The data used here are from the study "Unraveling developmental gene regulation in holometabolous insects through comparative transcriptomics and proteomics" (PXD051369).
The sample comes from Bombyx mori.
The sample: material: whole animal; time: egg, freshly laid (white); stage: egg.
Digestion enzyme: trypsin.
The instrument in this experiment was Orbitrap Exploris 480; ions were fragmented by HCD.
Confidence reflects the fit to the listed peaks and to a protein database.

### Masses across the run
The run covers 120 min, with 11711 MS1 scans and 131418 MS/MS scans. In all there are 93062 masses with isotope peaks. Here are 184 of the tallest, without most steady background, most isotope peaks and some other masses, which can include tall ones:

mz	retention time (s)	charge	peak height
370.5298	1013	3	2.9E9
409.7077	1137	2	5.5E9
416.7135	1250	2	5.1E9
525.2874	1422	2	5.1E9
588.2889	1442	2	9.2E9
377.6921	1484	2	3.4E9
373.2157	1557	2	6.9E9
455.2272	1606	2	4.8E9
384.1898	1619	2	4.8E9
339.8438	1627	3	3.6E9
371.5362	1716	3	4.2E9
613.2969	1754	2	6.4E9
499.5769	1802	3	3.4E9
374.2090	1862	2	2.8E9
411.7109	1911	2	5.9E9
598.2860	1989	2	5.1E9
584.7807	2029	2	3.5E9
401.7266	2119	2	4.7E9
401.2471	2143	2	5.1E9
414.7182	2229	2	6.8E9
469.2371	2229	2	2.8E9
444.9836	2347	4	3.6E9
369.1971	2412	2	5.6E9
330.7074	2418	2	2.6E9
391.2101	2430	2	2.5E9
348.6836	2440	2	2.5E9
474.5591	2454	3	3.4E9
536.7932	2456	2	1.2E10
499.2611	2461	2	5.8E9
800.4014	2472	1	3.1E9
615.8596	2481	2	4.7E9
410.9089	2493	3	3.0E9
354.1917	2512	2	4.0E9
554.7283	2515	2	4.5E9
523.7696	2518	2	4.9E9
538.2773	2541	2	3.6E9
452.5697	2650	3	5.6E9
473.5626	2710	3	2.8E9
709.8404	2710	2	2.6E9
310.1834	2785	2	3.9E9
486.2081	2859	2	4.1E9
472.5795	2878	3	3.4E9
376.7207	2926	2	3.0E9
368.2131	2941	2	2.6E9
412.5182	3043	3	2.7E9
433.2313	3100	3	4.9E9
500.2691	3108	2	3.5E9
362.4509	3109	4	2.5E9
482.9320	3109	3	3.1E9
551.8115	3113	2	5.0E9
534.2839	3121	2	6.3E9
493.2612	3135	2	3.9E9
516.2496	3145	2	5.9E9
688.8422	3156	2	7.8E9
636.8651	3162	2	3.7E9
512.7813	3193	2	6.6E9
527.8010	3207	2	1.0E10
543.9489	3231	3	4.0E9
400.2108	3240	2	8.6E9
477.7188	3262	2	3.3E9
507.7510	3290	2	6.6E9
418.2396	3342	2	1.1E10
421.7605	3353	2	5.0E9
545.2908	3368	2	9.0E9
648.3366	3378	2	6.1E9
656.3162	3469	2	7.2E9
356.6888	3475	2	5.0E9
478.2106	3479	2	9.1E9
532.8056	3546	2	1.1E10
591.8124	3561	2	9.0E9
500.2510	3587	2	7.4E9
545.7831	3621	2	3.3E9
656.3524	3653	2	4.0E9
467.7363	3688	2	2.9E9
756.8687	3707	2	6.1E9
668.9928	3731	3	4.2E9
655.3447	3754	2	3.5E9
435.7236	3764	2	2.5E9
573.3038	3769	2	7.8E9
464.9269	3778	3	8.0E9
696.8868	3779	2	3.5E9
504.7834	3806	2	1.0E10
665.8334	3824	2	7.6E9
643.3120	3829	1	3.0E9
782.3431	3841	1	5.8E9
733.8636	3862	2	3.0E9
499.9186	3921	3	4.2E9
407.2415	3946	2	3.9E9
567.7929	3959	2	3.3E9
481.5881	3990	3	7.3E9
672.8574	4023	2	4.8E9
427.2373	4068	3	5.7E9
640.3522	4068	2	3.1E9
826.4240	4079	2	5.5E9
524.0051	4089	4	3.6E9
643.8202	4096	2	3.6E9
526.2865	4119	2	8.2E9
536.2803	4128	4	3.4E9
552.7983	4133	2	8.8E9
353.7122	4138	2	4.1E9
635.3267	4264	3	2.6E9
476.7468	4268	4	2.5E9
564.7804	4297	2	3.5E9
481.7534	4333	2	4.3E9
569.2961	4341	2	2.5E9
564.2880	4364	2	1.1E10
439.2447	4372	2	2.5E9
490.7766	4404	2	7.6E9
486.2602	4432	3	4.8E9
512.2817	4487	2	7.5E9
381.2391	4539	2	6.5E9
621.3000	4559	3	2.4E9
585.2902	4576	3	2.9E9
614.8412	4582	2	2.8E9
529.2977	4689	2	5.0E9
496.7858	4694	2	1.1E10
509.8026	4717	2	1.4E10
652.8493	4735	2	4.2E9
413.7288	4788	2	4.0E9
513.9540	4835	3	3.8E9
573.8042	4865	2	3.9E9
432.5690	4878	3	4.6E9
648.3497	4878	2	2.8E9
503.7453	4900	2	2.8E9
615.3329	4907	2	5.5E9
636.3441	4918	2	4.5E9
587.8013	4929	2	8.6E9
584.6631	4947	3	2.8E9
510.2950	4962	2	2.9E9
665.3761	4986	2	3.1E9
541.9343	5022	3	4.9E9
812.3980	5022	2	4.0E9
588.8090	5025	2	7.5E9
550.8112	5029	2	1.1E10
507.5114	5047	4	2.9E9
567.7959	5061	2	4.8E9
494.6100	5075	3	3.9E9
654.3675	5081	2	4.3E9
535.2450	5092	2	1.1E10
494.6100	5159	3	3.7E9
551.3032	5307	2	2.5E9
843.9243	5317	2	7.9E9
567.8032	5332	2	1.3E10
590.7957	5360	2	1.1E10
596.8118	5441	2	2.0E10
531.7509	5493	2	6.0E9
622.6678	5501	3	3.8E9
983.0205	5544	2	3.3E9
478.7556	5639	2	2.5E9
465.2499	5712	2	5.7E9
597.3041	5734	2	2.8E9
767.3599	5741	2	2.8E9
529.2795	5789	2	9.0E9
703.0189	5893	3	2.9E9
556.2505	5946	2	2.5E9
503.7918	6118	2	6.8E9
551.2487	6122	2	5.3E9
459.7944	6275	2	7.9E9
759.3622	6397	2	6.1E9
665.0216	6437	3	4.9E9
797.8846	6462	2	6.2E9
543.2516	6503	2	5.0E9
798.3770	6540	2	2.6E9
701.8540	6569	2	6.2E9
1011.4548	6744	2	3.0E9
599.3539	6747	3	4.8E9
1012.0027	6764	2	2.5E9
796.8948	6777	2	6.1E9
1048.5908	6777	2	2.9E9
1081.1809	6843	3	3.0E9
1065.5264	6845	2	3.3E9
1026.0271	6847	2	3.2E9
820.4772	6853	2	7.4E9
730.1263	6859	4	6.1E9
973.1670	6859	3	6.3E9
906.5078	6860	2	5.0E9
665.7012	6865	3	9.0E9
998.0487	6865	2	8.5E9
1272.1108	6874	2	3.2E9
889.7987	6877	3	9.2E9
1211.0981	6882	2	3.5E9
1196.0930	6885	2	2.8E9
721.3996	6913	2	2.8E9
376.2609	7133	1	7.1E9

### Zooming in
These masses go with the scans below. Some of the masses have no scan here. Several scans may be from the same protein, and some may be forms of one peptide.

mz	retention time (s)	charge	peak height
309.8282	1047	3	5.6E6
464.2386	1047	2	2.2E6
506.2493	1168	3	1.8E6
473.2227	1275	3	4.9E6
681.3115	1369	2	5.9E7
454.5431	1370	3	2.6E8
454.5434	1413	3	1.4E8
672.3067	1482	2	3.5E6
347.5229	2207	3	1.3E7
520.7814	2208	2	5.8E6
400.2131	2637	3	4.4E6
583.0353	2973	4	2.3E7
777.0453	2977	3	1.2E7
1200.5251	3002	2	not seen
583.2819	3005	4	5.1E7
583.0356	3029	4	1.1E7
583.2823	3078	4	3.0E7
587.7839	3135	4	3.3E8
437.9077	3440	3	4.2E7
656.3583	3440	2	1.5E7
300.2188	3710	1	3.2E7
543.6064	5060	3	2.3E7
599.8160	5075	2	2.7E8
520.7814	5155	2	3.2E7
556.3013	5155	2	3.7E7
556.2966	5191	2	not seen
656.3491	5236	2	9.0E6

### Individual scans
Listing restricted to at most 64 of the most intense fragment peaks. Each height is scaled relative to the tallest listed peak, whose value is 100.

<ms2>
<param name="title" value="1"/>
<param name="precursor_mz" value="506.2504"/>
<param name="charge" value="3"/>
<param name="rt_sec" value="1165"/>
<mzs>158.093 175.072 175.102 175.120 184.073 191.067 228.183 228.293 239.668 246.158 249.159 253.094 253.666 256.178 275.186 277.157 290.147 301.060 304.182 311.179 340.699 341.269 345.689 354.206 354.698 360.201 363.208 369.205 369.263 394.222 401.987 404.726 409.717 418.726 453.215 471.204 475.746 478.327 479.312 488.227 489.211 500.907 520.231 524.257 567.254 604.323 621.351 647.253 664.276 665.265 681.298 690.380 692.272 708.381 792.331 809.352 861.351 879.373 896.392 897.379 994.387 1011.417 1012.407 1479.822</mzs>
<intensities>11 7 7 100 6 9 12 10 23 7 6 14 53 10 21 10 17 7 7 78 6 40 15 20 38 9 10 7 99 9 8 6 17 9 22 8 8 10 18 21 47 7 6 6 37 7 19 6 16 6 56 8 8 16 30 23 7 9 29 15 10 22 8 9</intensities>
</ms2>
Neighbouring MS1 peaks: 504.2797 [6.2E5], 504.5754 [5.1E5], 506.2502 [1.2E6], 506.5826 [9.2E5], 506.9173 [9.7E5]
Peak labels: 175.120 y1 +R, 290.147 y2 +D, 453.215 y3 +Y, 567.254 y4 +N, 681.298 y5 +N, 809.352 y6 +Q, 896.392 y7 +S, 1011.417 y8 +D, 256.178 b2 +RV, 369.263 b3 +I, 253.666 b4^2 +H, 621.351 b5 +D, 311.179 b5^2, 708.381 b6 +S, 354.698 b6^2, 418.726 b7^2 +Q, 475.746 b8^2 +N, 158.093 y1-NH3, 664.276 y5-NH3, 792.331 y6-NH3, 879.373 y7-NH3, 994.387 y8-NH3, 604.323 b5-NH3, 690.380 b6-H2O, 345.689 b6-H2O^2, 409.717 b7-H2O^2, 524.257 b9-NH3^2, 228.183 a2, 341.269 a3, 253.094 internal HD
Sequence: RVIHDSQNNYDR (firm, 99%)
Protein: Vitellogenin (VG, Q27309)

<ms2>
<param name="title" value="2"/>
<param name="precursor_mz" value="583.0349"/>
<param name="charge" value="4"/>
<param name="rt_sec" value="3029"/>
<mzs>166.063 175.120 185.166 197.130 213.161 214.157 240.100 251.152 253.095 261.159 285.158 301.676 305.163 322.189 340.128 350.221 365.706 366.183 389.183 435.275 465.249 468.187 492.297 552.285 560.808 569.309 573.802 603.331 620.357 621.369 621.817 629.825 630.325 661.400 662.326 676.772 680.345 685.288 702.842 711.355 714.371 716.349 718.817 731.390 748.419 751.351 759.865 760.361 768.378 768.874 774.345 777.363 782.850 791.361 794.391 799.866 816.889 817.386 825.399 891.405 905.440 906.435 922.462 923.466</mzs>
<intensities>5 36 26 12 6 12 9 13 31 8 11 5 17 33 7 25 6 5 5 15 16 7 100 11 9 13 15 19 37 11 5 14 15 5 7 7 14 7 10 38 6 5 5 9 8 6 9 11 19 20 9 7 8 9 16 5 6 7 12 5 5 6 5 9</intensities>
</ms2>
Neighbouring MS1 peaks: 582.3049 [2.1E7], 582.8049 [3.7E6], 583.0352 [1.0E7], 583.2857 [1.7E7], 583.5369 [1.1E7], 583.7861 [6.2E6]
Peak labels: 175.120 y1 +R, 322.189 y2 +F, 435.275 y3 +L, 492.297 y4 +G, 620.357 y5 +Q, 748.419 y6 +Q, 629.825 y10^2, 711.355 y11^2 +Y, 768.378 y12^2 +N, 825.399 y13^2 +N, 213.161 b2 +VI, 350.221 b3 +H, 465.249 b4 +D, 552.285 b5 +S, 680.345 b6 +Q, 794.391 b7 +N, 791.361 b13^2, 305.163 y2-NH3, 603.331 y5-NH3, 731.390 y6-NH3, 702.842 y11-NH3^2, 759.865 y12-NH3^2, 816.889 y13-NH3^2, 662.326 b6-H2O, 777.363 b7-NH3, 389.183 b7-NH3^2, 891.405 b8-NH3, 718.817 b12-NH3^2, 782.850 b13-NH3^2, 185.166 a2, 251.152 internal IH, 253.095 internal HD, 340.128 internal HDS, 468.187 internal HDSQ, 630.325 y10^2 isotope, 760.361 y12-NH3^2 isotope, 768.874 y12^2 isotope, 817.386 y13-NH3^2 isotope
Sequence: VIHDSQNNYD[Dehydrated]REQQQGLFR (tentative, 60%); else VIHDSQNNYDRE[Dehydrated]QQQGLFR (speculative, 25%)
Positional isomers that this scan does not fully resolve.
Protein: Vitellogenin (VG, Q27309)

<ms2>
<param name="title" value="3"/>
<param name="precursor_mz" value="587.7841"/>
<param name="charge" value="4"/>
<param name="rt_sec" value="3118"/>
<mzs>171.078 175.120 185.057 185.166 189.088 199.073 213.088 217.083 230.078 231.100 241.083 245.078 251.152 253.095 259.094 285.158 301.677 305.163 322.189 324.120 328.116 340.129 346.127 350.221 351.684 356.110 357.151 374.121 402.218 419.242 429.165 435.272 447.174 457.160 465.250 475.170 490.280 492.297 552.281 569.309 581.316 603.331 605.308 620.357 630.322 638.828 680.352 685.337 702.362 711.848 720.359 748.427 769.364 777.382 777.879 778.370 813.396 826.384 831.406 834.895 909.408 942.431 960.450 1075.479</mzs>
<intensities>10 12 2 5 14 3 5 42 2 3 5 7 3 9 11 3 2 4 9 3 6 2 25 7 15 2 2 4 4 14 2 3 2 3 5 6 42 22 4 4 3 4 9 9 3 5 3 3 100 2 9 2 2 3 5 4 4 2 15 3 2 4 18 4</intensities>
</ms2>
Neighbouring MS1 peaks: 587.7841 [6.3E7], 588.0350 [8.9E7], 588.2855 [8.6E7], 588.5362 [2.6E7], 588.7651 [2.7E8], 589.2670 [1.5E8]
Peak labels: 175.120 y1 +R, 322.189 y2 +F, 435.272 y3 +L, 492.297 y4 +G, 620.357 y5 +Q, 581.316 y9^2, 638.828 y10^2 +D, 720.359 y11^2 +Y, 777.382 y12^2 +N, 834.895 y13^2 +N[Deamidated], 350.221 b3 +VIH, 465.250 b4 +D, 552.281 b5 +S, 909.408 b8 +QN[Deamidated]N, 305.163 y2-NH3, 603.331 y5-NH3, 711.848 y11-NH3^2, 826.384 y13-NH3^2, 185.166 a2, 340.129 internal HDS, 777.879 y12^2 isotope
Sequence: VIHDSQN[Deamidated]NYDREQQQGLFR (tentative, 55%); else VIHDSQNN[Deamidated]YDREQQQGLFR (tentative, 45%)
Positional isomers that this scan does not fully resolve.
Protein: Vitellogenin (VG, Q27309)

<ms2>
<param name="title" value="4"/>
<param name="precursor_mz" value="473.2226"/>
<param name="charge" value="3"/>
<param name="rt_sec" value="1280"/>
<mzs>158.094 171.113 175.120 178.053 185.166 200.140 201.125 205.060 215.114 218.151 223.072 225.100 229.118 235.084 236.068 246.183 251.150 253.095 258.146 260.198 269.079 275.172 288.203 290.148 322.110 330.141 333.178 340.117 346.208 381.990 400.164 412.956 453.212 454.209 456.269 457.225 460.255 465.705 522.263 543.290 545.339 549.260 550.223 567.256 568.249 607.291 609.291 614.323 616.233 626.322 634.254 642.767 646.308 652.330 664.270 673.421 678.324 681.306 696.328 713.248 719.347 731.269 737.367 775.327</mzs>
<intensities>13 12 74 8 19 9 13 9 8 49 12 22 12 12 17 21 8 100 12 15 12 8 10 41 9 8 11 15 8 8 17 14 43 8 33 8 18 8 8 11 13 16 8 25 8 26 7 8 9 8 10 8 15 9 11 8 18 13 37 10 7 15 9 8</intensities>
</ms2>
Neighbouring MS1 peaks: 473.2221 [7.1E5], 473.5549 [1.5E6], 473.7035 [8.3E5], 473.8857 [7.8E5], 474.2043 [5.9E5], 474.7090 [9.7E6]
Peak labels: 175.120 y1 +R, 290.148 y2 +D, 453.212 y3 +Y, 567.256 y4 +N, 681.306 y5 +N, 522.263 b4, 609.291 b5 +S, 737.367 b6 +Q, 158.094 y1-NH3, 550.223 y4-NH3, 664.270 y5-NH3, 719.347 b6-H2O, 185.166 a2, 330.141 internal SQN
Sequence: VIH[Carbamidomethyl]DSQNNYDR (speculative, 35%); else [Carbamidomethyl]-VIHDSQNNYDR (speculative, 35%); else VIHD[Carbamidomethyl]SQNNYDR (speculative, 5%)
Positional isomers that this scan does not fully resolve.
Protein: Vitellogenin (VG, Q27309), if the peptide is right

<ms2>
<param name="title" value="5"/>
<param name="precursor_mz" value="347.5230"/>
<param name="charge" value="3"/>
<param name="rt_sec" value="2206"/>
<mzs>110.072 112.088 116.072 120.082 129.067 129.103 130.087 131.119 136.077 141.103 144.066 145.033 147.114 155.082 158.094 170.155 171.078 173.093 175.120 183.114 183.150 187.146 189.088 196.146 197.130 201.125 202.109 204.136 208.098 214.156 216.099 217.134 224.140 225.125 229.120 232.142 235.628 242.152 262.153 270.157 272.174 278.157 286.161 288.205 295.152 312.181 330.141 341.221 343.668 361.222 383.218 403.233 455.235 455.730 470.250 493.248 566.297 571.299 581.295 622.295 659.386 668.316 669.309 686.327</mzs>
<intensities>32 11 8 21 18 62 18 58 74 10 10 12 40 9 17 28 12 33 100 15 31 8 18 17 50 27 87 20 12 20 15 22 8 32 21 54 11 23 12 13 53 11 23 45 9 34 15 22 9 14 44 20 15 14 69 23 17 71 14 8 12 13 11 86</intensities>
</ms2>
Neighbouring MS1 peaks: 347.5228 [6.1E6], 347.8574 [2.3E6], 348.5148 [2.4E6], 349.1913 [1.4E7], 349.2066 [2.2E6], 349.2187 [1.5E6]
Peak labels: 175.120 y1 +R, 312.181 y2 +H, 383.218 y3 +A, 470.250 y4 +S, 235.628 y4^2, 571.299 y5 +T, 686.327 y6 +D, 343.668 y6^2, 242.152 b2 +LQ, 158.094 y1-NH3, 295.152 y2-NH3, 668.316 y6-H2O, 669.309 y6-NH3, 455.235 y8-H2O^2, 455.730 y8-NH3^2, 224.140 b2-H2O, 225.125 b2-NH3, 214.156 a2, 110.072 imm(H), 112.088 imm(R-NH3)
Sequence: LQLDTSAHR (firm, 99%)
Protein: Vitellogenin (VG, Q27309)

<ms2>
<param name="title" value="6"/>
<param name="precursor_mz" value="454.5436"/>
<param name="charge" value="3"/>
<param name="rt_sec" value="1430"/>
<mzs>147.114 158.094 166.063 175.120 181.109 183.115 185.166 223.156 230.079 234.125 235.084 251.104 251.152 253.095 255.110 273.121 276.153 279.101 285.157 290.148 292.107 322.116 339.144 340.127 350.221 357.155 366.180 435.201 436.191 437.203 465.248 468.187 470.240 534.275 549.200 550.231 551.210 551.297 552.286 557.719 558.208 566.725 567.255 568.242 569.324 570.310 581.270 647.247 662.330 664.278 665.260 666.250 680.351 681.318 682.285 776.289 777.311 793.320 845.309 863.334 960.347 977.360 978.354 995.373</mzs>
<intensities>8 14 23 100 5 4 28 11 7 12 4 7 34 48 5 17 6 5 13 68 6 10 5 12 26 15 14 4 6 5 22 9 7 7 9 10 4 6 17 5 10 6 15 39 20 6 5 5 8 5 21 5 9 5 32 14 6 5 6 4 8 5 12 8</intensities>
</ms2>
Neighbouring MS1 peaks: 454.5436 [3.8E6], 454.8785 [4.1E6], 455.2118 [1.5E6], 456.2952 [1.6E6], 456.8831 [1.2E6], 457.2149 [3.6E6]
Against scan 1, the neutral mass is about 155.12 Da lighter. The peaks in common include scan 1's y1, y2 and y4.
Peak labels: 175.120 y1 +R, 290.148 y2 +D, 567.255 y4 +NY, 682.285 y5 +N[Deamidated], 350.221 b3 +VIH, 465.248 b4 +D, 552.286 b5 +S, 158.094 y1-NH3, 273.121 y2-NH3, 435.201 y3-H2O, 550.231 y4-NH3, 664.278 y5-H2O, 665.260 y5-NH3, 793.320 y6-NH3, 995.373 y8-NH3, 566.725 y9-NH3^2, 534.275 b5-H2O, 662.330 b6-H2O, 185.166 a2, 223.156 internal IH-CO, 230.079 internal N[Deamidated]N, 251.104 internal YD-CO, 251.152 internal IH, 253.095 internal HD, 279.101 internal YD, 322.116 internal HDS-H2O, 340.127 internal HDS, 366.180 internal IHD, 468.187 internal HDSQ
Sequence: VIHDSQN[Deamidated]NYDR (tentative, 55%); else VIHDSQNN[Deamidated]YDR (tentative, 45%)
Positional isomers that this scan does not fully resolve.
Protein: Vitellogenin (VG, Q27309)

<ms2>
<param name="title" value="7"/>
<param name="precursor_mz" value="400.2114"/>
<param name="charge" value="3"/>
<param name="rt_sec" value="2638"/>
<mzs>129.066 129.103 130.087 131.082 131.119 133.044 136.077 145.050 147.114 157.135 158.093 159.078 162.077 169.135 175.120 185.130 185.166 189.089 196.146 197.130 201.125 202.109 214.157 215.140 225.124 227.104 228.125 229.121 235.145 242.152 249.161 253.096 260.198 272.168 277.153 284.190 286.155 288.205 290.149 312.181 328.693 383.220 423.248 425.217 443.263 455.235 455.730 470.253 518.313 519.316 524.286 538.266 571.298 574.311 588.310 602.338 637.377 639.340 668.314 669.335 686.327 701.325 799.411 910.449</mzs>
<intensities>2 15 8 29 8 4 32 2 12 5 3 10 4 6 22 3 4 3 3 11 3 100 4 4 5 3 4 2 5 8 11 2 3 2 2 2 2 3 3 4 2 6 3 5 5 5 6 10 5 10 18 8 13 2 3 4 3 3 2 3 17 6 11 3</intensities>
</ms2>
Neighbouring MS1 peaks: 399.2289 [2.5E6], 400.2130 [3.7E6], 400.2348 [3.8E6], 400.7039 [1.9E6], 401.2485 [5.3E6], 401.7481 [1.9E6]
Compared with scan 5, this peptide measures about 158.07 Da heavier. The peaks in common include scan 5's y1, y2, y3, y4, y5 and y6.
Peak labels: 175.120 y1 +R, 312.181 y2 +H, 383.220 y3 +A, 470.253 y4 +S, 571.298 y5 +T, 286.155 y5^2, 686.327 y6 +D, 799.411 y7 +L, 159.078 b2 +SA, 272.168 b3 +L, 158.093 y1-NH3, 277.153 y5-H2O^2, 668.314 y6-H2O, 910.449 y8-NH3, 455.235 y8-H2O^2, 455.730 y8-NH3^2, 131.082 a2
Sequence: SALQLDTSAHR (firm, 99%)
Protein: Vitellogenin (VG, Q27309)

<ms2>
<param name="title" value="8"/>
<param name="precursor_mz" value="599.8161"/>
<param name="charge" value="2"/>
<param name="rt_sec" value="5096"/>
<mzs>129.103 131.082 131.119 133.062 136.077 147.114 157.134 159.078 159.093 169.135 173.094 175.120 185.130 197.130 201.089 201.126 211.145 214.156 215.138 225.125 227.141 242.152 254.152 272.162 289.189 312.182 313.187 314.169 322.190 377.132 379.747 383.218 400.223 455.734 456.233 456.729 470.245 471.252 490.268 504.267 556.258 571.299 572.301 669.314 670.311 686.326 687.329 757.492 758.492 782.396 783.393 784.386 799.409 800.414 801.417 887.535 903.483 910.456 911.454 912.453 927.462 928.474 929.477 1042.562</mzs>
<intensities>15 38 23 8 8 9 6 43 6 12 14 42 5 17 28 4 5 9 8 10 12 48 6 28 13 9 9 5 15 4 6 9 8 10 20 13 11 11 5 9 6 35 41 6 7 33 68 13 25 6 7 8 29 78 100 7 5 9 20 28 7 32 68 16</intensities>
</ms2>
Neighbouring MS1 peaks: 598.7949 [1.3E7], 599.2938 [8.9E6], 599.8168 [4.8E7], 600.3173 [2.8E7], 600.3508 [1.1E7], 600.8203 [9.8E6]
Same neutral mass as scan 7, at another charge, but 41 min later. The peaks in common include that scan's b3, y1, y2, y3, y4, y5, y6 and y7.
Peak labels: 175.120 y1 +R, 312.182 y2 +H, 383.218 y3 +A, 470.245 y4 +S, 571.299 y5 +T, 686.326 y6 +D, 799.409 y7 +L, 927.462 y8 +Q, 159.078 b2 +SA, 272.162 b3 +L, 400.223 b4 +Q, 254.152 b3-H2O, 131.082 a2, 313.187 internal ALQ
Sequence: SALQLDTSAHR (firm, 99%)
Protein: Vitellogenin (VG, Q27309)

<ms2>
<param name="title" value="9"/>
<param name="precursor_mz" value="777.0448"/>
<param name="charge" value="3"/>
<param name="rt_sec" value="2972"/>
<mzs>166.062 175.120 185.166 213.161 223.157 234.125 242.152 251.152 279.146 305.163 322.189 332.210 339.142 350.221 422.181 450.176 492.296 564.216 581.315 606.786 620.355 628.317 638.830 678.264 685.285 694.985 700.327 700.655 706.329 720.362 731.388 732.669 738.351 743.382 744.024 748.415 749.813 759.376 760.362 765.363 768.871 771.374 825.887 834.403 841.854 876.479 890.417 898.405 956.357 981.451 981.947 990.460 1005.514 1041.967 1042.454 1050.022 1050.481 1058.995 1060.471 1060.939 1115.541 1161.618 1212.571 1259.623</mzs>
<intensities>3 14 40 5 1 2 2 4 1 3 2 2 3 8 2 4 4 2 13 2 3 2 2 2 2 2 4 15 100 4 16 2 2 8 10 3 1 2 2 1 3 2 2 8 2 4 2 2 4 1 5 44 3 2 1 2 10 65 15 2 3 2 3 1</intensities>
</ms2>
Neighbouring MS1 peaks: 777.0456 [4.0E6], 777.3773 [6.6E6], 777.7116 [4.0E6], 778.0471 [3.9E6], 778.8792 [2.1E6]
Peak labels: 175.120 y1 +R, 322.189 y2 +F, 492.296 y4 +GL, 620.355 y5 +Q, 748.415 y6 +Q, 876.479 y7 +Q, 1005.514 y8 +E, 1161.618 y9 +R, 581.315 y9^2, 638.830 y10^2 +D, 720.362 y11^2 +Y, 834.403 y13^2 +NN, 990.460 y16^2 +D[Dehydrated]SQ, 1058.995 y17^2 +H, 706.329 y17^3, 1115.541 y18^2 +I, 744.024 y18^3, 213.161 b2 +VI, 350.221 b3 +H, 890.417 b8, 305.163 y2-NH3, 731.388 y6-NH3, 1259.623 y10-NH3, 768.871 y12-NH3^2, 825.887 y13-NH3^2, 981.451 y16-H2O^2, 981.947 y16-NH3^2, 1050.481 y17-NH3^2, 332.210 b3-H2O, 185.166 a2, 771.374 prec-NH3^3, 223.157 internal IH-CO, 251.152 internal IH, 450.176 internal HD[Dehydrated]SQ
Sequence: VIHD[Dehydrated]SQNNYDREQQQGLFR (tentative, 60%); else VIHDS[Dehydrated]QNNYDREQQQGLFR (speculative, 30%)
Positional isomers that this scan does not fully resolve.
Protein: Vitellogenin (VG, Q27309)

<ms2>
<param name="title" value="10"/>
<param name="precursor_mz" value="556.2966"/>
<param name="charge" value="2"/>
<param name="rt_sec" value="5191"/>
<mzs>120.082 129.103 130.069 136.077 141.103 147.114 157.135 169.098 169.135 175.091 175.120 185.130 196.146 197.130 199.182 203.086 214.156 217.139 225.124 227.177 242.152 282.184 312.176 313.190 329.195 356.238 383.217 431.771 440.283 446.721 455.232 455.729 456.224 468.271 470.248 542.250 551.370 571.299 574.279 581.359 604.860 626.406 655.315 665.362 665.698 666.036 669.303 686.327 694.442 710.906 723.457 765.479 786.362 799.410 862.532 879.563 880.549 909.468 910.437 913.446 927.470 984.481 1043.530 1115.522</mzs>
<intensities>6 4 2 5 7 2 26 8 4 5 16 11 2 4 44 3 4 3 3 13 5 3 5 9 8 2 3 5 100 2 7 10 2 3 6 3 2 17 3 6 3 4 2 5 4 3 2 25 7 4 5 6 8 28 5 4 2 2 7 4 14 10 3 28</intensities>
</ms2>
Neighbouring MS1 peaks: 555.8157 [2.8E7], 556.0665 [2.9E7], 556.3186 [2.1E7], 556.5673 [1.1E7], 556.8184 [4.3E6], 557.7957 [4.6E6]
Against scan 5, this peptide measures about 71.03 Da heavier. The peaks in common include scan 5's y1, y2, y3, y4, y5 and y6. Moved by the same mass: that scan's b2 to 313.190 (b3 here).
Peak labels: 175.120 y1 +R, 312.176 y2 +H, 383.217 y3 +A, 470.248 y4 +S, 571.299 y5 +T, 686.327 y6 +D, 799.410 y7 +L, 927.470 y8 +Q, 185.130 b2 +AL, 313.190 b3 +Q, 669.303 y6-NH3, 910.437 y8-NH3, 455.232 y8-H2O^2, 455.729 y8-NH3^2, 157.135 a2
Sequence: ALQLDTSAHR (good, 90%)
Protein: Vitellogenin (VG, Q27309)

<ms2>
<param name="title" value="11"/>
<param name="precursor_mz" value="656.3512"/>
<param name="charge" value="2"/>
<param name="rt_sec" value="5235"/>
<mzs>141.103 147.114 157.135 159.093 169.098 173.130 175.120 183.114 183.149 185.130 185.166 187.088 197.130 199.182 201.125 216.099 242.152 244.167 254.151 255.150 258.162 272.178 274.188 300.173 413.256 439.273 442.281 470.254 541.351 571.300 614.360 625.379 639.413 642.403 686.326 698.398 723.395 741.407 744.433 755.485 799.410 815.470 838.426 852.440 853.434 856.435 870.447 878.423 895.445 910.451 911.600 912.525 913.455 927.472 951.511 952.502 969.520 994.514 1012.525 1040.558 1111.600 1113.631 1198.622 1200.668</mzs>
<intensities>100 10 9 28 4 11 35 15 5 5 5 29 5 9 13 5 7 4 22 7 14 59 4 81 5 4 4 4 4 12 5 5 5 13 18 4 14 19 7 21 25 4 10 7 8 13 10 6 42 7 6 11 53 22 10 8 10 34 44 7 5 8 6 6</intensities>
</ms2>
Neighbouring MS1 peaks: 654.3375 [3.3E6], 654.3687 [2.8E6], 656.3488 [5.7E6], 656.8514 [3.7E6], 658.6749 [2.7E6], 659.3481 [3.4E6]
Against scan 8, this peptide measures about 113.07 Da heavier. The peaks in common include scan 8's y1, y4, y5, y6, y7 and y8.
Peak labels: 175.120 y1 +R, 470.254 y4 +SAH, 571.300 y5 +T, 686.326 y6 +D, 799.410 y7 +L, 927.472 y8 +Q, 1040.558 y9 +L, 1111.600 y10 +A, 1198.622 y11 +S, 201.125 b2 +IS, 910.451 y8-NH3, 183.114 b2-H2O, 254.151 b3-H2O, 173.130 a2, 244.167 a3
Sequence: ISALQLDTSAHR (good, 90%)
Protein: Vitellogenin (VG, Q27309)

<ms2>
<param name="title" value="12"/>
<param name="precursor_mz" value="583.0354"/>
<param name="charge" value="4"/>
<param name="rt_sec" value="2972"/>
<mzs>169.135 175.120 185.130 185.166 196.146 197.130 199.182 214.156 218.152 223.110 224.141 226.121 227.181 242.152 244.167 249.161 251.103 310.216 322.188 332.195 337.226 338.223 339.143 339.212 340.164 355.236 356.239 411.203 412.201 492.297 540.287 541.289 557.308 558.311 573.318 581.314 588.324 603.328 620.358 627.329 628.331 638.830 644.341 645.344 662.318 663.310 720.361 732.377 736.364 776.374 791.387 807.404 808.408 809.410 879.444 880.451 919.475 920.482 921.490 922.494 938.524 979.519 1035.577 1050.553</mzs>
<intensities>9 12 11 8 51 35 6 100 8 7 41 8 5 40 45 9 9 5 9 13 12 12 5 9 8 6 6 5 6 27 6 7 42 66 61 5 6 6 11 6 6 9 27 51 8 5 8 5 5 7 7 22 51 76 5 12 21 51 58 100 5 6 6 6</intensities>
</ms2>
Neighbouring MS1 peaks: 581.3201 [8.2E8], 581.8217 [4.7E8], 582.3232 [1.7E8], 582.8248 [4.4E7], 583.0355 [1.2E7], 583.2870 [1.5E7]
Peak labels: 175.120 y1 +R, 322.188 y2 +F, 492.297 y4 +GL, 620.358 y5 +Q, 581.314 y9^2, 638.830 y10^2 +D, 720.361 y11^2 +Y, 776.374 b7, 603.328 y5-NH3, 185.166 a2
Sequence: VIHD[Dehydrated]SQNNYDREQQQGLFR (speculative, 25%); else VIHDS[Dehydrated]QNNYDREQQQGLFR (speculative, 10%)
Positional isomers that this scan does not fully resolve.
Protein: Vitellogenin (VG, Q27309), if the peptide is right

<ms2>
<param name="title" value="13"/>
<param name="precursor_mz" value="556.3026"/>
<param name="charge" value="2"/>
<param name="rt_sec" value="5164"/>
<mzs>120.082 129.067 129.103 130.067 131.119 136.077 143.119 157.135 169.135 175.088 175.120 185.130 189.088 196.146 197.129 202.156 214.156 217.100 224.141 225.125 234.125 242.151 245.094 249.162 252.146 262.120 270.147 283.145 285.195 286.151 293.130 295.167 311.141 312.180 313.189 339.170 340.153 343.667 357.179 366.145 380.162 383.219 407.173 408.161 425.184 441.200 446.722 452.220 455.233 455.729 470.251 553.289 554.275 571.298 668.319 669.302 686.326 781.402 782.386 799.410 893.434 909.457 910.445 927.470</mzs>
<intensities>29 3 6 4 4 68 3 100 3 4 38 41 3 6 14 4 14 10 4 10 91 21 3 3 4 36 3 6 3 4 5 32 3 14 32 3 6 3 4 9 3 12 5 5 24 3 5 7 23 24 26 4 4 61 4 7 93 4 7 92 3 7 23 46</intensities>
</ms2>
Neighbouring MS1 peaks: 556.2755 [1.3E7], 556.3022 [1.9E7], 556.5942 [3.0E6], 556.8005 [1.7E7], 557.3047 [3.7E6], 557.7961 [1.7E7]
Same precursor as scan 10 and at about the same time. Shared peaks include scan 10's y1, y2, y3, y4, y5, y6, y7 and y8.
Peak labels: 175.120 y1 +R, 312.180 y2 +H, 383.219 y3 +A, 470.251 y4 +S, 571.298 y5 +T, 286.151 y5^2, 686.326 y6 +D, 343.667 y6^2, 799.410 y7 +L, 927.470 y8 +Q, 185.130 b2 +AL, 313.189 b3 +Q, 553.289 y5-H2O, 554.275 y5-NH3, 668.319 y6-H2O, 669.302 y6-NH3, 781.402 y7-H2O, 782.386 y7-NH3, 909.457 y8-H2O, 910.445 y8-NH3, 455.233 y8-H2O^2, 455.729 y8-NH3^2, 157.135 a2, 285.195 a3, 189.088 internal TS, 214.156 internal LQ-CO, 242.151 internal LQ, 357.179 internal QLD
Sequence: ALQLDTSAHR (good, 90%)
Protein: Vitellogenin (VG, Q27309)

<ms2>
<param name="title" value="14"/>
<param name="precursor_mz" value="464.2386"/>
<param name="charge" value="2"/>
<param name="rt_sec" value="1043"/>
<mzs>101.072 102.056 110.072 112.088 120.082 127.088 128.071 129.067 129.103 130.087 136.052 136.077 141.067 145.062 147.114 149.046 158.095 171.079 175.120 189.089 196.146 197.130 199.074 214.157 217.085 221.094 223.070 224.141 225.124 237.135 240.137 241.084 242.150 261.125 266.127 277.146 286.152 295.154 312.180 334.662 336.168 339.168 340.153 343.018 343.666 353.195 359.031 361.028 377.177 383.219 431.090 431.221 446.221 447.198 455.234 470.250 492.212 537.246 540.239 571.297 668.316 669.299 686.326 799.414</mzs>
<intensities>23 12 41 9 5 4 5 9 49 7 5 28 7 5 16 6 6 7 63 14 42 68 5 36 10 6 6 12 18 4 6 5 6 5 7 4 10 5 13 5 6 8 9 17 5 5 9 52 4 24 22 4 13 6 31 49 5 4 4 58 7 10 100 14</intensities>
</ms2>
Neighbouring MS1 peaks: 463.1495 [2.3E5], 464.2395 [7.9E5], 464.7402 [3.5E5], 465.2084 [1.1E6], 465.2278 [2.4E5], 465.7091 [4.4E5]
Relative to scan 5, the neutral mass is about 113.08 Da lighter. The peaks in common include that scan's y1, y2, y3, y4, y5, y6 and y6^2.
Peak labels: 175.120 y1 +R, 312.180 y2 +H, 383.219 y3 +A, 470.250 y4 +S, 571.297 y5 +T, 286.152 y5^2, 686.326 y6 +D, 343.666 y6^2, 799.414 y7 +L, 242.150 b2 +QL, 377.177 b7^2, 158.095 y1-NH3, 295.154 y2-NH3, 277.146 y5-H2O^2, 668.316 y6-H2O, 669.299 y6-NH3, 334.662 y6-H2O^2, 224.141 b2-H2O, 225.124 b2-NH3, 339.168 b3-H2O, 340.153 b3-NH3, 101.072 a1, 214.157 a2, 455.234 prec-H2O^2, 171.079 internal TS-H2O, 189.089 internal TS, 199.074 internal DT-H2O, 217.085 internal DT, 110.072 imm(H), 112.088 imm(R-NH3)
Sequence: QLDTSAHR (firm, 99%)
Protein: Vitellogenin (VG, Q27309)

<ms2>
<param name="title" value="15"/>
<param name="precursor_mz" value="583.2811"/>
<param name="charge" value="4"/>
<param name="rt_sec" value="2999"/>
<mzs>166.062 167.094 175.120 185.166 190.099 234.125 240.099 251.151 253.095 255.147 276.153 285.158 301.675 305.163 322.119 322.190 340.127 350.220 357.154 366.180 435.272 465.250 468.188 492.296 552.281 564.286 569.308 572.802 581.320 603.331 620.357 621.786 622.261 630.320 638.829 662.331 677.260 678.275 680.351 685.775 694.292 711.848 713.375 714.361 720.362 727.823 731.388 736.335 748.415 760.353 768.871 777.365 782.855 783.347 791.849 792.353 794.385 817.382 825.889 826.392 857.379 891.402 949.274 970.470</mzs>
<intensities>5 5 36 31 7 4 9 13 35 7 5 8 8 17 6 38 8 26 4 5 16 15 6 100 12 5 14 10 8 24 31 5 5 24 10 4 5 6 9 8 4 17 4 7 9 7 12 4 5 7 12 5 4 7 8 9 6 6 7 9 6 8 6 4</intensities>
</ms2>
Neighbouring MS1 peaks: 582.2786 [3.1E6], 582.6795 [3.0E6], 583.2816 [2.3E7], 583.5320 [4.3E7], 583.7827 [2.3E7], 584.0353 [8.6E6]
Peak labels: none made
Sequence: no peptide assigned

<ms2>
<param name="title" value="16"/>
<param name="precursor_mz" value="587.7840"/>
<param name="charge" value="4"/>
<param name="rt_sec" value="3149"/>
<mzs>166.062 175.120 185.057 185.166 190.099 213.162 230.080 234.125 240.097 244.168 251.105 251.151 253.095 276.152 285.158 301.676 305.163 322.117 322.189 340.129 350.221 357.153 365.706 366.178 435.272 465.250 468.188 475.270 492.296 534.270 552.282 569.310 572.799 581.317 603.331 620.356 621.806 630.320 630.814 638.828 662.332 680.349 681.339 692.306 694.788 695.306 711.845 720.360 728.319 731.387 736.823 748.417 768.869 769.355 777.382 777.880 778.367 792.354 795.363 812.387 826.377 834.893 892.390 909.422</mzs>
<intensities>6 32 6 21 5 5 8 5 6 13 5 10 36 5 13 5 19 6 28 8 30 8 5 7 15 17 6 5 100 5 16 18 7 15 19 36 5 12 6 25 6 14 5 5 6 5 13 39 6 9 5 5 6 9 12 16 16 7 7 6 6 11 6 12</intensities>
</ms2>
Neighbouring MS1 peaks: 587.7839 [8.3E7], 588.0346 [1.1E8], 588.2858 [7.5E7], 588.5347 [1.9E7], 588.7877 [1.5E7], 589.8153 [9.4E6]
Peak labels: 175.120 y1 +R, 322.189 y2 +F, 435.272 y3 +L, 492.296 y4 +G, 620.356 y5 +Q, 748.417 y6 +Q, 581.317 y9^2 +REQ, 638.828 y10^2 +D, 720.360 y11^2 +Y, 777.382 y12^2 +N, 834.893 y13^2 +N[Deamidated], 213.162 b2 +VI, 350.221 b3 +H, 465.250 b4 +D, 552.282 b5 +S, 680.349 b6 +Q, 795.363 b7 +N[Deamidated], 909.422 b8 +N, 736.823 b12^2, 305.163 y2-NH3, 475.270 y4-NH3, 603.331 y5-NH3, 731.387 y6-NH3, 572.799 y9-NH3^2, 630.320 y10-NH3^2, 711.845 y11-NH3^2, 768.869 y12-NH3^2, 826.377 y13-NH3^2, 534.270 b5-H2O, 662.332 b6-H2O, 892.390 b8-NH3, 728.319 b12-NH3^2, 792.354 b13-NH3^2, 185.166 a2, 230.080 internal N[Deamidated]N, 251.151 internal IH, 253.095 internal HD, 322.117 internal HDS-H2O, 340.129 internal HDS, 366.178 internal IHD, 468.188 internal HDSQ, 777.880 y12^2 isotope
Sequence: VIHDSQN[Deamidated]NYDREQQQGLFR (tentative, 50%); else VIHDSQNN[Deamidated]YDREQQQGLFR (tentative, 50%)
Positional isomers that this scan does not fully resolve.
Protein: Vitellogenin (VG, Q27309)

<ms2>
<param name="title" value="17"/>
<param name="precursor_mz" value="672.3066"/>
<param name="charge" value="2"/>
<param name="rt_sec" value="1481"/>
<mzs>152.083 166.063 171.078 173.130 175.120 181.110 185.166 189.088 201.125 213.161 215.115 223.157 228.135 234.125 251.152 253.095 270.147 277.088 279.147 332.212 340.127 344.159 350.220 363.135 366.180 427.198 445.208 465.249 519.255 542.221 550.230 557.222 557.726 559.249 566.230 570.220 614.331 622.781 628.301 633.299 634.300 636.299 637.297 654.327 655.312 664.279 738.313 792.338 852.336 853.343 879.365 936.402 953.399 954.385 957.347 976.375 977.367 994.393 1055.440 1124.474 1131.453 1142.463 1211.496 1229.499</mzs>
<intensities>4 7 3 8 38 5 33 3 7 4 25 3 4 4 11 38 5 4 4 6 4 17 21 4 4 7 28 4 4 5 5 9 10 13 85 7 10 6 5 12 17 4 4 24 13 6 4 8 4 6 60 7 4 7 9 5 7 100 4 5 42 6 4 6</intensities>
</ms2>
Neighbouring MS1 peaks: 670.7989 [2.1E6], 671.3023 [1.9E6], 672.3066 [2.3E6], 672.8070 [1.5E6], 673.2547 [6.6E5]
Peak labels: 175.120 y1 +R, 550.230 y4 +N[Ammonia-loss]YD, 664.279 y5 +N, 792.338 y6 +Q, 879.365 y7 +S, 994.393 y8 +D, 1131.453 y9 +H, 566.230 y9^2, 213.161 b2 +VI, 350.220 b3 +H, 465.249 b4 +D, 976.375 y8-H2O, 977.367 y8-NH3, 557.222 y9-H2O^2, 332.212 b3-H2O, 185.166 a2, 223.157 internal IH-CO, 251.152 internal IH, 253.095 internal HD, 340.127 internal HDS, 366.180 internal IHD, 557.726 y9-H2O^2 isotope
Sequence: VIHDSQNN[Ammonia-loss]YDR (tentative, 60%); else VIHDSQN[Ammonia-loss]NYDR (speculative, 10%)
Positional isomers that this scan does not fully resolve.
Protein: Vitellogenin (VG, Q27309), if the peptide is right

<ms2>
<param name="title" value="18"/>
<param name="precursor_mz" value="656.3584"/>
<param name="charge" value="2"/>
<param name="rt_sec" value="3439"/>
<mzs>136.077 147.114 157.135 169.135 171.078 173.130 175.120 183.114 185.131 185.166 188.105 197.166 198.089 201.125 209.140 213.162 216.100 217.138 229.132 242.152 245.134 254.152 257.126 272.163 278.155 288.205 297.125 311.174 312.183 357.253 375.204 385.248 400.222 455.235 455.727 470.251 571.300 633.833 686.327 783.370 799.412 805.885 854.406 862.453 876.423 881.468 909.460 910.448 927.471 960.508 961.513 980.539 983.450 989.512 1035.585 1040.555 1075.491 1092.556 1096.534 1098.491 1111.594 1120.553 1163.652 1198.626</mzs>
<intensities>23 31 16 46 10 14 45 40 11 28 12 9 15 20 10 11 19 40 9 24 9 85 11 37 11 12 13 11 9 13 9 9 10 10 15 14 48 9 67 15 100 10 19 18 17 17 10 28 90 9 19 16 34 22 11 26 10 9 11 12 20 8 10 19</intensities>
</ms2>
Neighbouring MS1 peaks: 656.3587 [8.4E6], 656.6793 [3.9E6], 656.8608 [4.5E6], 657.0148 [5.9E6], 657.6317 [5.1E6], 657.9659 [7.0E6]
The same precursor as scan 11, but 30 min earlier. Shared peaks include scan 11's y4, y5, y6, y7, y8, y9, y10 and y11.
Peak labels: 175.120 y1 +R, 312.183 y2 +H, 470.251 y4 +SA, 571.300 y5 +T, 686.327 y6 +D, 799.412 y7 +L, 927.471 y8 +Q, 1040.555 y9 +L, 1111.594 y10 +A, 1198.626 y11 +S, 201.125 b2 +IS, 272.163 b3 +A, 385.248 b4 +L, 909.460 y8-H2O, 910.448 y8-NH3, 455.235 y8-H2O^2, 455.727 y8-NH3^2, 183.114 b2-H2O, 254.152 b3-H2O, 173.130 a2, 357.253 a4, 157.135 internal AL-CO, 185.131 internal AL, 242.152 internal LQ, 400.222 internal SALQ
Sequence: ISALQLDTSAHR (firm, 99%)
Protein: Vitellogenin (VG, Q27309)

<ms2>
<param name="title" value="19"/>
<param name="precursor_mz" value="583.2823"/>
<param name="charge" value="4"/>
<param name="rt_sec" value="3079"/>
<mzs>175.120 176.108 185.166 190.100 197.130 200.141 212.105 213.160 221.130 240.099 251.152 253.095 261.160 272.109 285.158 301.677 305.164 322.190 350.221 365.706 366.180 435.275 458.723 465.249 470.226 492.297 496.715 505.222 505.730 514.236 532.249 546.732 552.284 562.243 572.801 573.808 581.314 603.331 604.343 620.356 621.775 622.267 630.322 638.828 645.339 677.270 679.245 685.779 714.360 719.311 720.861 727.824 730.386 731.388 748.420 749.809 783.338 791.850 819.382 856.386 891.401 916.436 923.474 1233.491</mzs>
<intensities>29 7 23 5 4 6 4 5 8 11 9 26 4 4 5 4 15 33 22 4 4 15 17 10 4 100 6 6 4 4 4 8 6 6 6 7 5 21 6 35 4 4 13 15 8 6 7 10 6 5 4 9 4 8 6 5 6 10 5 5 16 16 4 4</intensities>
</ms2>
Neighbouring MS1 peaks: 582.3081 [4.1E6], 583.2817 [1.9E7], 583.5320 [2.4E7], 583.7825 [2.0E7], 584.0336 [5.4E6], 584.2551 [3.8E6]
Peak labels: 175.120 y1 +R, 322.190 y2 +F, 435.275 y3 +L, 492.297 y4 +G, 620.356 y5 +Q, 748.420 y6 +Q, 581.314 y9^2 +REQ, 638.828 y10^2 +D, 213.160 b2 +VI, 350.221 b3 +H, 465.249 b4 +D, 552.284 b5 +S, 891.401 b8 +QNN[Ammonia-loss], 727.824 b12^2, 791.850 b13^2 +Q, 305.164 y2-NH3, 603.331 y5-NH3, 731.388 y6-NH3, 572.801 y9-NH3^2, 719.311 b12-NH3^2, 783.338 b13-NH3^2, 185.166 a2, 251.152 internal IH, 253.095 internal HD, 261.160 internal LF, 366.180 internal IHD
Sequence: VIHDSQNN[Ammonia-loss]YDREQQQGLFR (speculative, 30%); else VIHDSQN[Ammonia-loss]NYDREQQQGLFR (speculative, 30%); else VIHDSQ[Ammonia-loss]NNYDREQQQGLFR (speculative, 15%)
Positional isomers that this scan does not fully resolve.
Protein: Vitellogenin (VG, Q27309), if the peptide is right

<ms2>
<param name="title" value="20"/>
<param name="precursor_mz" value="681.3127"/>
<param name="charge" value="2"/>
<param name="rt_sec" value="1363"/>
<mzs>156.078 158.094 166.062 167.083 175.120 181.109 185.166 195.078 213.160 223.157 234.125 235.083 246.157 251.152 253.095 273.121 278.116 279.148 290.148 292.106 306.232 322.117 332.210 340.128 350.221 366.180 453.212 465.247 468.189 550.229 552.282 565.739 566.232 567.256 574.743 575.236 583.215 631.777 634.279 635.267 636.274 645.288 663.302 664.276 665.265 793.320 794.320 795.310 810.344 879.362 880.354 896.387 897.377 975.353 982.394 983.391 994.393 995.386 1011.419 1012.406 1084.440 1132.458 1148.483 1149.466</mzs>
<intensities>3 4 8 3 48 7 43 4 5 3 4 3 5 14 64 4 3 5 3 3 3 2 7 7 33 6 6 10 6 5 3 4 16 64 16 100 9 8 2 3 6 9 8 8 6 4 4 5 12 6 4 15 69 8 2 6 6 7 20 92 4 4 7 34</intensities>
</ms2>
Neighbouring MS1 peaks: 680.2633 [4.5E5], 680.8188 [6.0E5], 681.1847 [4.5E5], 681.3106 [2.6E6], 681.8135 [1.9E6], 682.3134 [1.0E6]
Compared with scan 1, the neutral mass is about 155.12 Da lighter. Shared peaks include that scan's y1, y2, y3 and y4.
Peak labels: 175.120 y1 +R, 290.148 y2 +D, 453.212 y3 +Y, 567.256 y4 +N, 810.344 y6 +QN[Deamidated], 897.377 y7 +S, 1012.406 y8 +D, 1149.466 y9 +H, 575.236 y9^2, 631.777 y10^2 +I, 213.160 b2 +VI, 350.221 b3 +H, 465.247 b4 +D, 552.282 b5 +S, 158.094 y1-NH3, 273.121 y2-NH3, 550.229 y4-NH3, 664.276 y5-H2O, 793.320 y6-NH3, 879.362 y7-H2O, 880.354 y7-NH3, 994.393 y8-H2O, 995.386 y8-NH3, 566.232 y9-H2O^2, 332.210 b3-H2O, 185.166 a2, 223.157 internal IH-CO, 251.152 internal IH, 253.095 internal HD, 278.116 internal NY, 322.117 internal HDS-H2O, 340.128 internal HDS, 366.180 internal IHD, 468.189 internal HDSQ, 794.320 y6-NH3 isotope
Sequence: VIHDSQN[Deamidated]NYDR (good, 95%)
Protein: Vitellogenin (VG, Q27309)

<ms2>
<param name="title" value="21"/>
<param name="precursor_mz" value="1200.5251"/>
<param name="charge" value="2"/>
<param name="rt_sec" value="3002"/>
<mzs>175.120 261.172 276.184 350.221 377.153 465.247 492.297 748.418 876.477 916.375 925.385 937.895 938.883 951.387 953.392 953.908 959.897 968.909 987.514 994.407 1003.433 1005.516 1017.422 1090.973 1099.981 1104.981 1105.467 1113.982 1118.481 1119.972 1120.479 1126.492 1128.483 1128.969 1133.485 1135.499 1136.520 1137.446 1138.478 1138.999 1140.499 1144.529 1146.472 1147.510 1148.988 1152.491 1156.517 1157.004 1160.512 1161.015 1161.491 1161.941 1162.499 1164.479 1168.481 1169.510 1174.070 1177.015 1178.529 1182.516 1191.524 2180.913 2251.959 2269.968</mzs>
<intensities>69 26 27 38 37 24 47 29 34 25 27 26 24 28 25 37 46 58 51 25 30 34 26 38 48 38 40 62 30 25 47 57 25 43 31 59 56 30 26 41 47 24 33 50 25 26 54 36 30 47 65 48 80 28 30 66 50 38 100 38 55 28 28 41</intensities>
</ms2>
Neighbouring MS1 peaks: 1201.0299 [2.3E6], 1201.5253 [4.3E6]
Peak labels: 175.120 y1 +R, 492.297 y4 +GLF, 748.418 y6 +QQ, 876.477 y7 +Q, 1005.516 y8 +E, 350.221 b3 +VIH, 465.247 b4 +D, 987.514 y8-H2O, 916.375 y14-NH3^2, 959.897 y15-NH3^2, 1191.524 prec-H2O^2
Sequence: VIHDSQNNYDREQQQGLFR with an iron(III) ion in place of three protons (+52.911 Da) (unlocalised) (tentative, 40%)
Protein: Vitellogenin (VG, Q27309), if the peptide is right

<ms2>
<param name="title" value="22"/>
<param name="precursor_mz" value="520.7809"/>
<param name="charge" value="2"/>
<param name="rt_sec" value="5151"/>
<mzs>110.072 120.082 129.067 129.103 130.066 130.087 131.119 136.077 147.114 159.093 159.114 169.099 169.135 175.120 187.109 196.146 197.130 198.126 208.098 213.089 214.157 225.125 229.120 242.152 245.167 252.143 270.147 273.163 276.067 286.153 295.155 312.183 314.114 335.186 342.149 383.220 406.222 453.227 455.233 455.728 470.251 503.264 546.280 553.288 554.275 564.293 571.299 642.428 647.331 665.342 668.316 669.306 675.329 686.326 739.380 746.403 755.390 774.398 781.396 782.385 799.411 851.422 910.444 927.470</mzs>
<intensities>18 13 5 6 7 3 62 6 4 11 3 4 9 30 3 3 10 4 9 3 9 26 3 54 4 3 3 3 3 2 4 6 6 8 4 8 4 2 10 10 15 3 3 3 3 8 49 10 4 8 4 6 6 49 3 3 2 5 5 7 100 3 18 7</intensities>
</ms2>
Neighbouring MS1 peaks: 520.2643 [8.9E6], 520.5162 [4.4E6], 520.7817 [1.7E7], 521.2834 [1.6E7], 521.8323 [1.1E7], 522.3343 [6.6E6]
Same neutral mass as scan 5, in a different charge state, but 49 min later. Shared peaks include scan 5's b2, y1, y2, y3, y4, y5 and y6.
Peak labels: 175.120 y1 +R, 312.183 y2 +H, 383.220 y3 +A, 470.251 y4 +S, 571.299 y5 +T, 286.153 y5^2, 686.326 y6 +D, 799.411 y7 +L, 927.470 y8 +Q, 242.152 b2 +LQ, 295.155 y2-NH3, 453.227 y4-NH3, 553.288 y5-H2O, 554.275 y5-NH3, 668.316 y6-H2O, 669.306 y6-NH3, 781.396 y7-H2O, 782.385 y7-NH3, 910.444 y8-NH3, 455.233 y8-H2O^2, 455.728 y8-NH3^2, 225.125 b2-NH3, 214.157 a2, 229.120 internal LD, 110.072 imm(H)
Sequence: LQLDTSAHR (firm, 99%)
Protein: Vitellogenin (VG, Q27309)

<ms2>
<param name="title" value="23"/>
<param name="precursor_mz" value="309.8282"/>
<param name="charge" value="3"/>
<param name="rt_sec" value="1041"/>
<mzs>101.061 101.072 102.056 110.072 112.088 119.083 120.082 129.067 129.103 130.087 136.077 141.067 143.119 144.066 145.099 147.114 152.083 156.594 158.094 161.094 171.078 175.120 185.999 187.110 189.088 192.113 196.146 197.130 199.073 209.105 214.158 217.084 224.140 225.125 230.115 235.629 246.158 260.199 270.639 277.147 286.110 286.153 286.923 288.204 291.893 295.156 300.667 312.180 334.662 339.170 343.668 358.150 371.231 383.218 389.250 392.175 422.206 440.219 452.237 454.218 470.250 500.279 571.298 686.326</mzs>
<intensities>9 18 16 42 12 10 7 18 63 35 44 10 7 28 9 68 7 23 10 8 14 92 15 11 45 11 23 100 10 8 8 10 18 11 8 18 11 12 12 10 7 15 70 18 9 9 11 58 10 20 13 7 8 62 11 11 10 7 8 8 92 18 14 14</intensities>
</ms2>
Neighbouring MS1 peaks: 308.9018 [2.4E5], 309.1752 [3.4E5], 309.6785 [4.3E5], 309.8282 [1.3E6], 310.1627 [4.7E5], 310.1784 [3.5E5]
Same neutral mass as scan 14, at another charge and at about the same time. Recurring here: that scan's y1, y2, y3, y4, y5, y5^2, y6 and y6^2.
Peak labels: 175.120 y1 +R, 312.180 y2 +H, 156.594 y2^2, 383.218 y3 +A, 192.113 y3^2, 470.250 y4 +S, 235.629 y4^2, 571.298 y5 +T, 286.153 y5^2, 686.326 y6 +D, 343.668 y6^2, 158.094 y1-NH3, 295.156 y2-NH3, 452.237 y4-H2O, 277.147 y5-H2O^2, 334.662 y6-H2O^2, 224.140 b2-H2O, 225.125 b2-NH3, 339.170 b3-H2O, 440.219 b4-H2O, 101.072 a1, 214.158 a2, 161.094 internal TS-CO, 171.078 internal TS-H2O, 189.088 internal TS, 199.073 internal DT-H2O, 209.105 internal AH, 217.084 internal DT, 110.072 imm(H), 112.088 imm(R-NH3)
Sequence: QLDTSAHR (firm, 99%)
Protein: Vitellogenin (VG, Q27309)

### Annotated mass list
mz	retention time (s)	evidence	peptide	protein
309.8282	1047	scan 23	QLDTSAHR	VG
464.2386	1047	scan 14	QLDTSAHR	VG
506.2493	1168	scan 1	RVIHDSQNNYDR	VG
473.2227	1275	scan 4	VIH[Carbamidomethyl]DSQNNYDR (only a guess)	VG, if the peptide is right
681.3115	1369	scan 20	VIHDSQN[Deamidated]NYDR	VG
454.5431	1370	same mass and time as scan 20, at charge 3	VIHDSQN[Deamidated]NYDR	VG
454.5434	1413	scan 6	VIHDSQN[Deamidated]NYDR (site uncertain)	VG
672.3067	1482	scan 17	VIHDSQNN[Ammonia-loss]YDR (uncertain)	VG, if the peptide is right
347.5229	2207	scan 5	LQLDTSAHR	VG
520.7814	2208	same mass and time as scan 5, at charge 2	LQLDTSAHR	VG
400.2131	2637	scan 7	SALQLDTSAHR	VG
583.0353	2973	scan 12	VIHD[Dehydrated]SQNNYDREQQQGLFR (only a guess)	VG, if the peptide is right
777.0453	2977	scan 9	VIHD[Dehydrated]SQNNYDREQQQGLFR (site uncertain)	VG
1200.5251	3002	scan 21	VIHDSQNNYDREQQQGLFR + an iron(III) ion in place of three protons (+52.911 Da) (site open) (only a guess)	VG, if the peptide is right
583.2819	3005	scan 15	unassigned	-
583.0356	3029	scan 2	VIHDSQNNYD[Dehydrated]REQQQGLFR (site uncertain)	VG
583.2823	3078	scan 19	VIHDSQNN[Ammonia-loss]YDREQQQGLFR (only a guess)	VG, if the peptide is right
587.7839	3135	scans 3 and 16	VIHDSQN[Deamidated]NYDREQQQGLFR (site uncertain)	VG
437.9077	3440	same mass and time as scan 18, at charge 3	ISALQLDTSAHR	VG
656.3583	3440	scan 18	ISALQLDTSAHR	VG
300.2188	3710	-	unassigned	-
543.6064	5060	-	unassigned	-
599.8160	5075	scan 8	SALQLDTSAHR	VG
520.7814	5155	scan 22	LQLDTSAHR	VG
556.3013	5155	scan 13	ALQLDTSAHR	VG
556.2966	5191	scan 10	ALQLDTSAHR	VG
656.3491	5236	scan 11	ISALQLDTSAHR	VG

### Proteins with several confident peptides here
- Scans 1, 2, 3, 5, 6, 7, 8, 9, 10, 11, 13, 14, 16, 18, 20, 22 and 23: 8 peptides of Vitellogenin (VG, Q27309). These scans cover residues 144-174 of its 1782 residues. Scans 4, 12, 17, 19 and 21 may belong here too.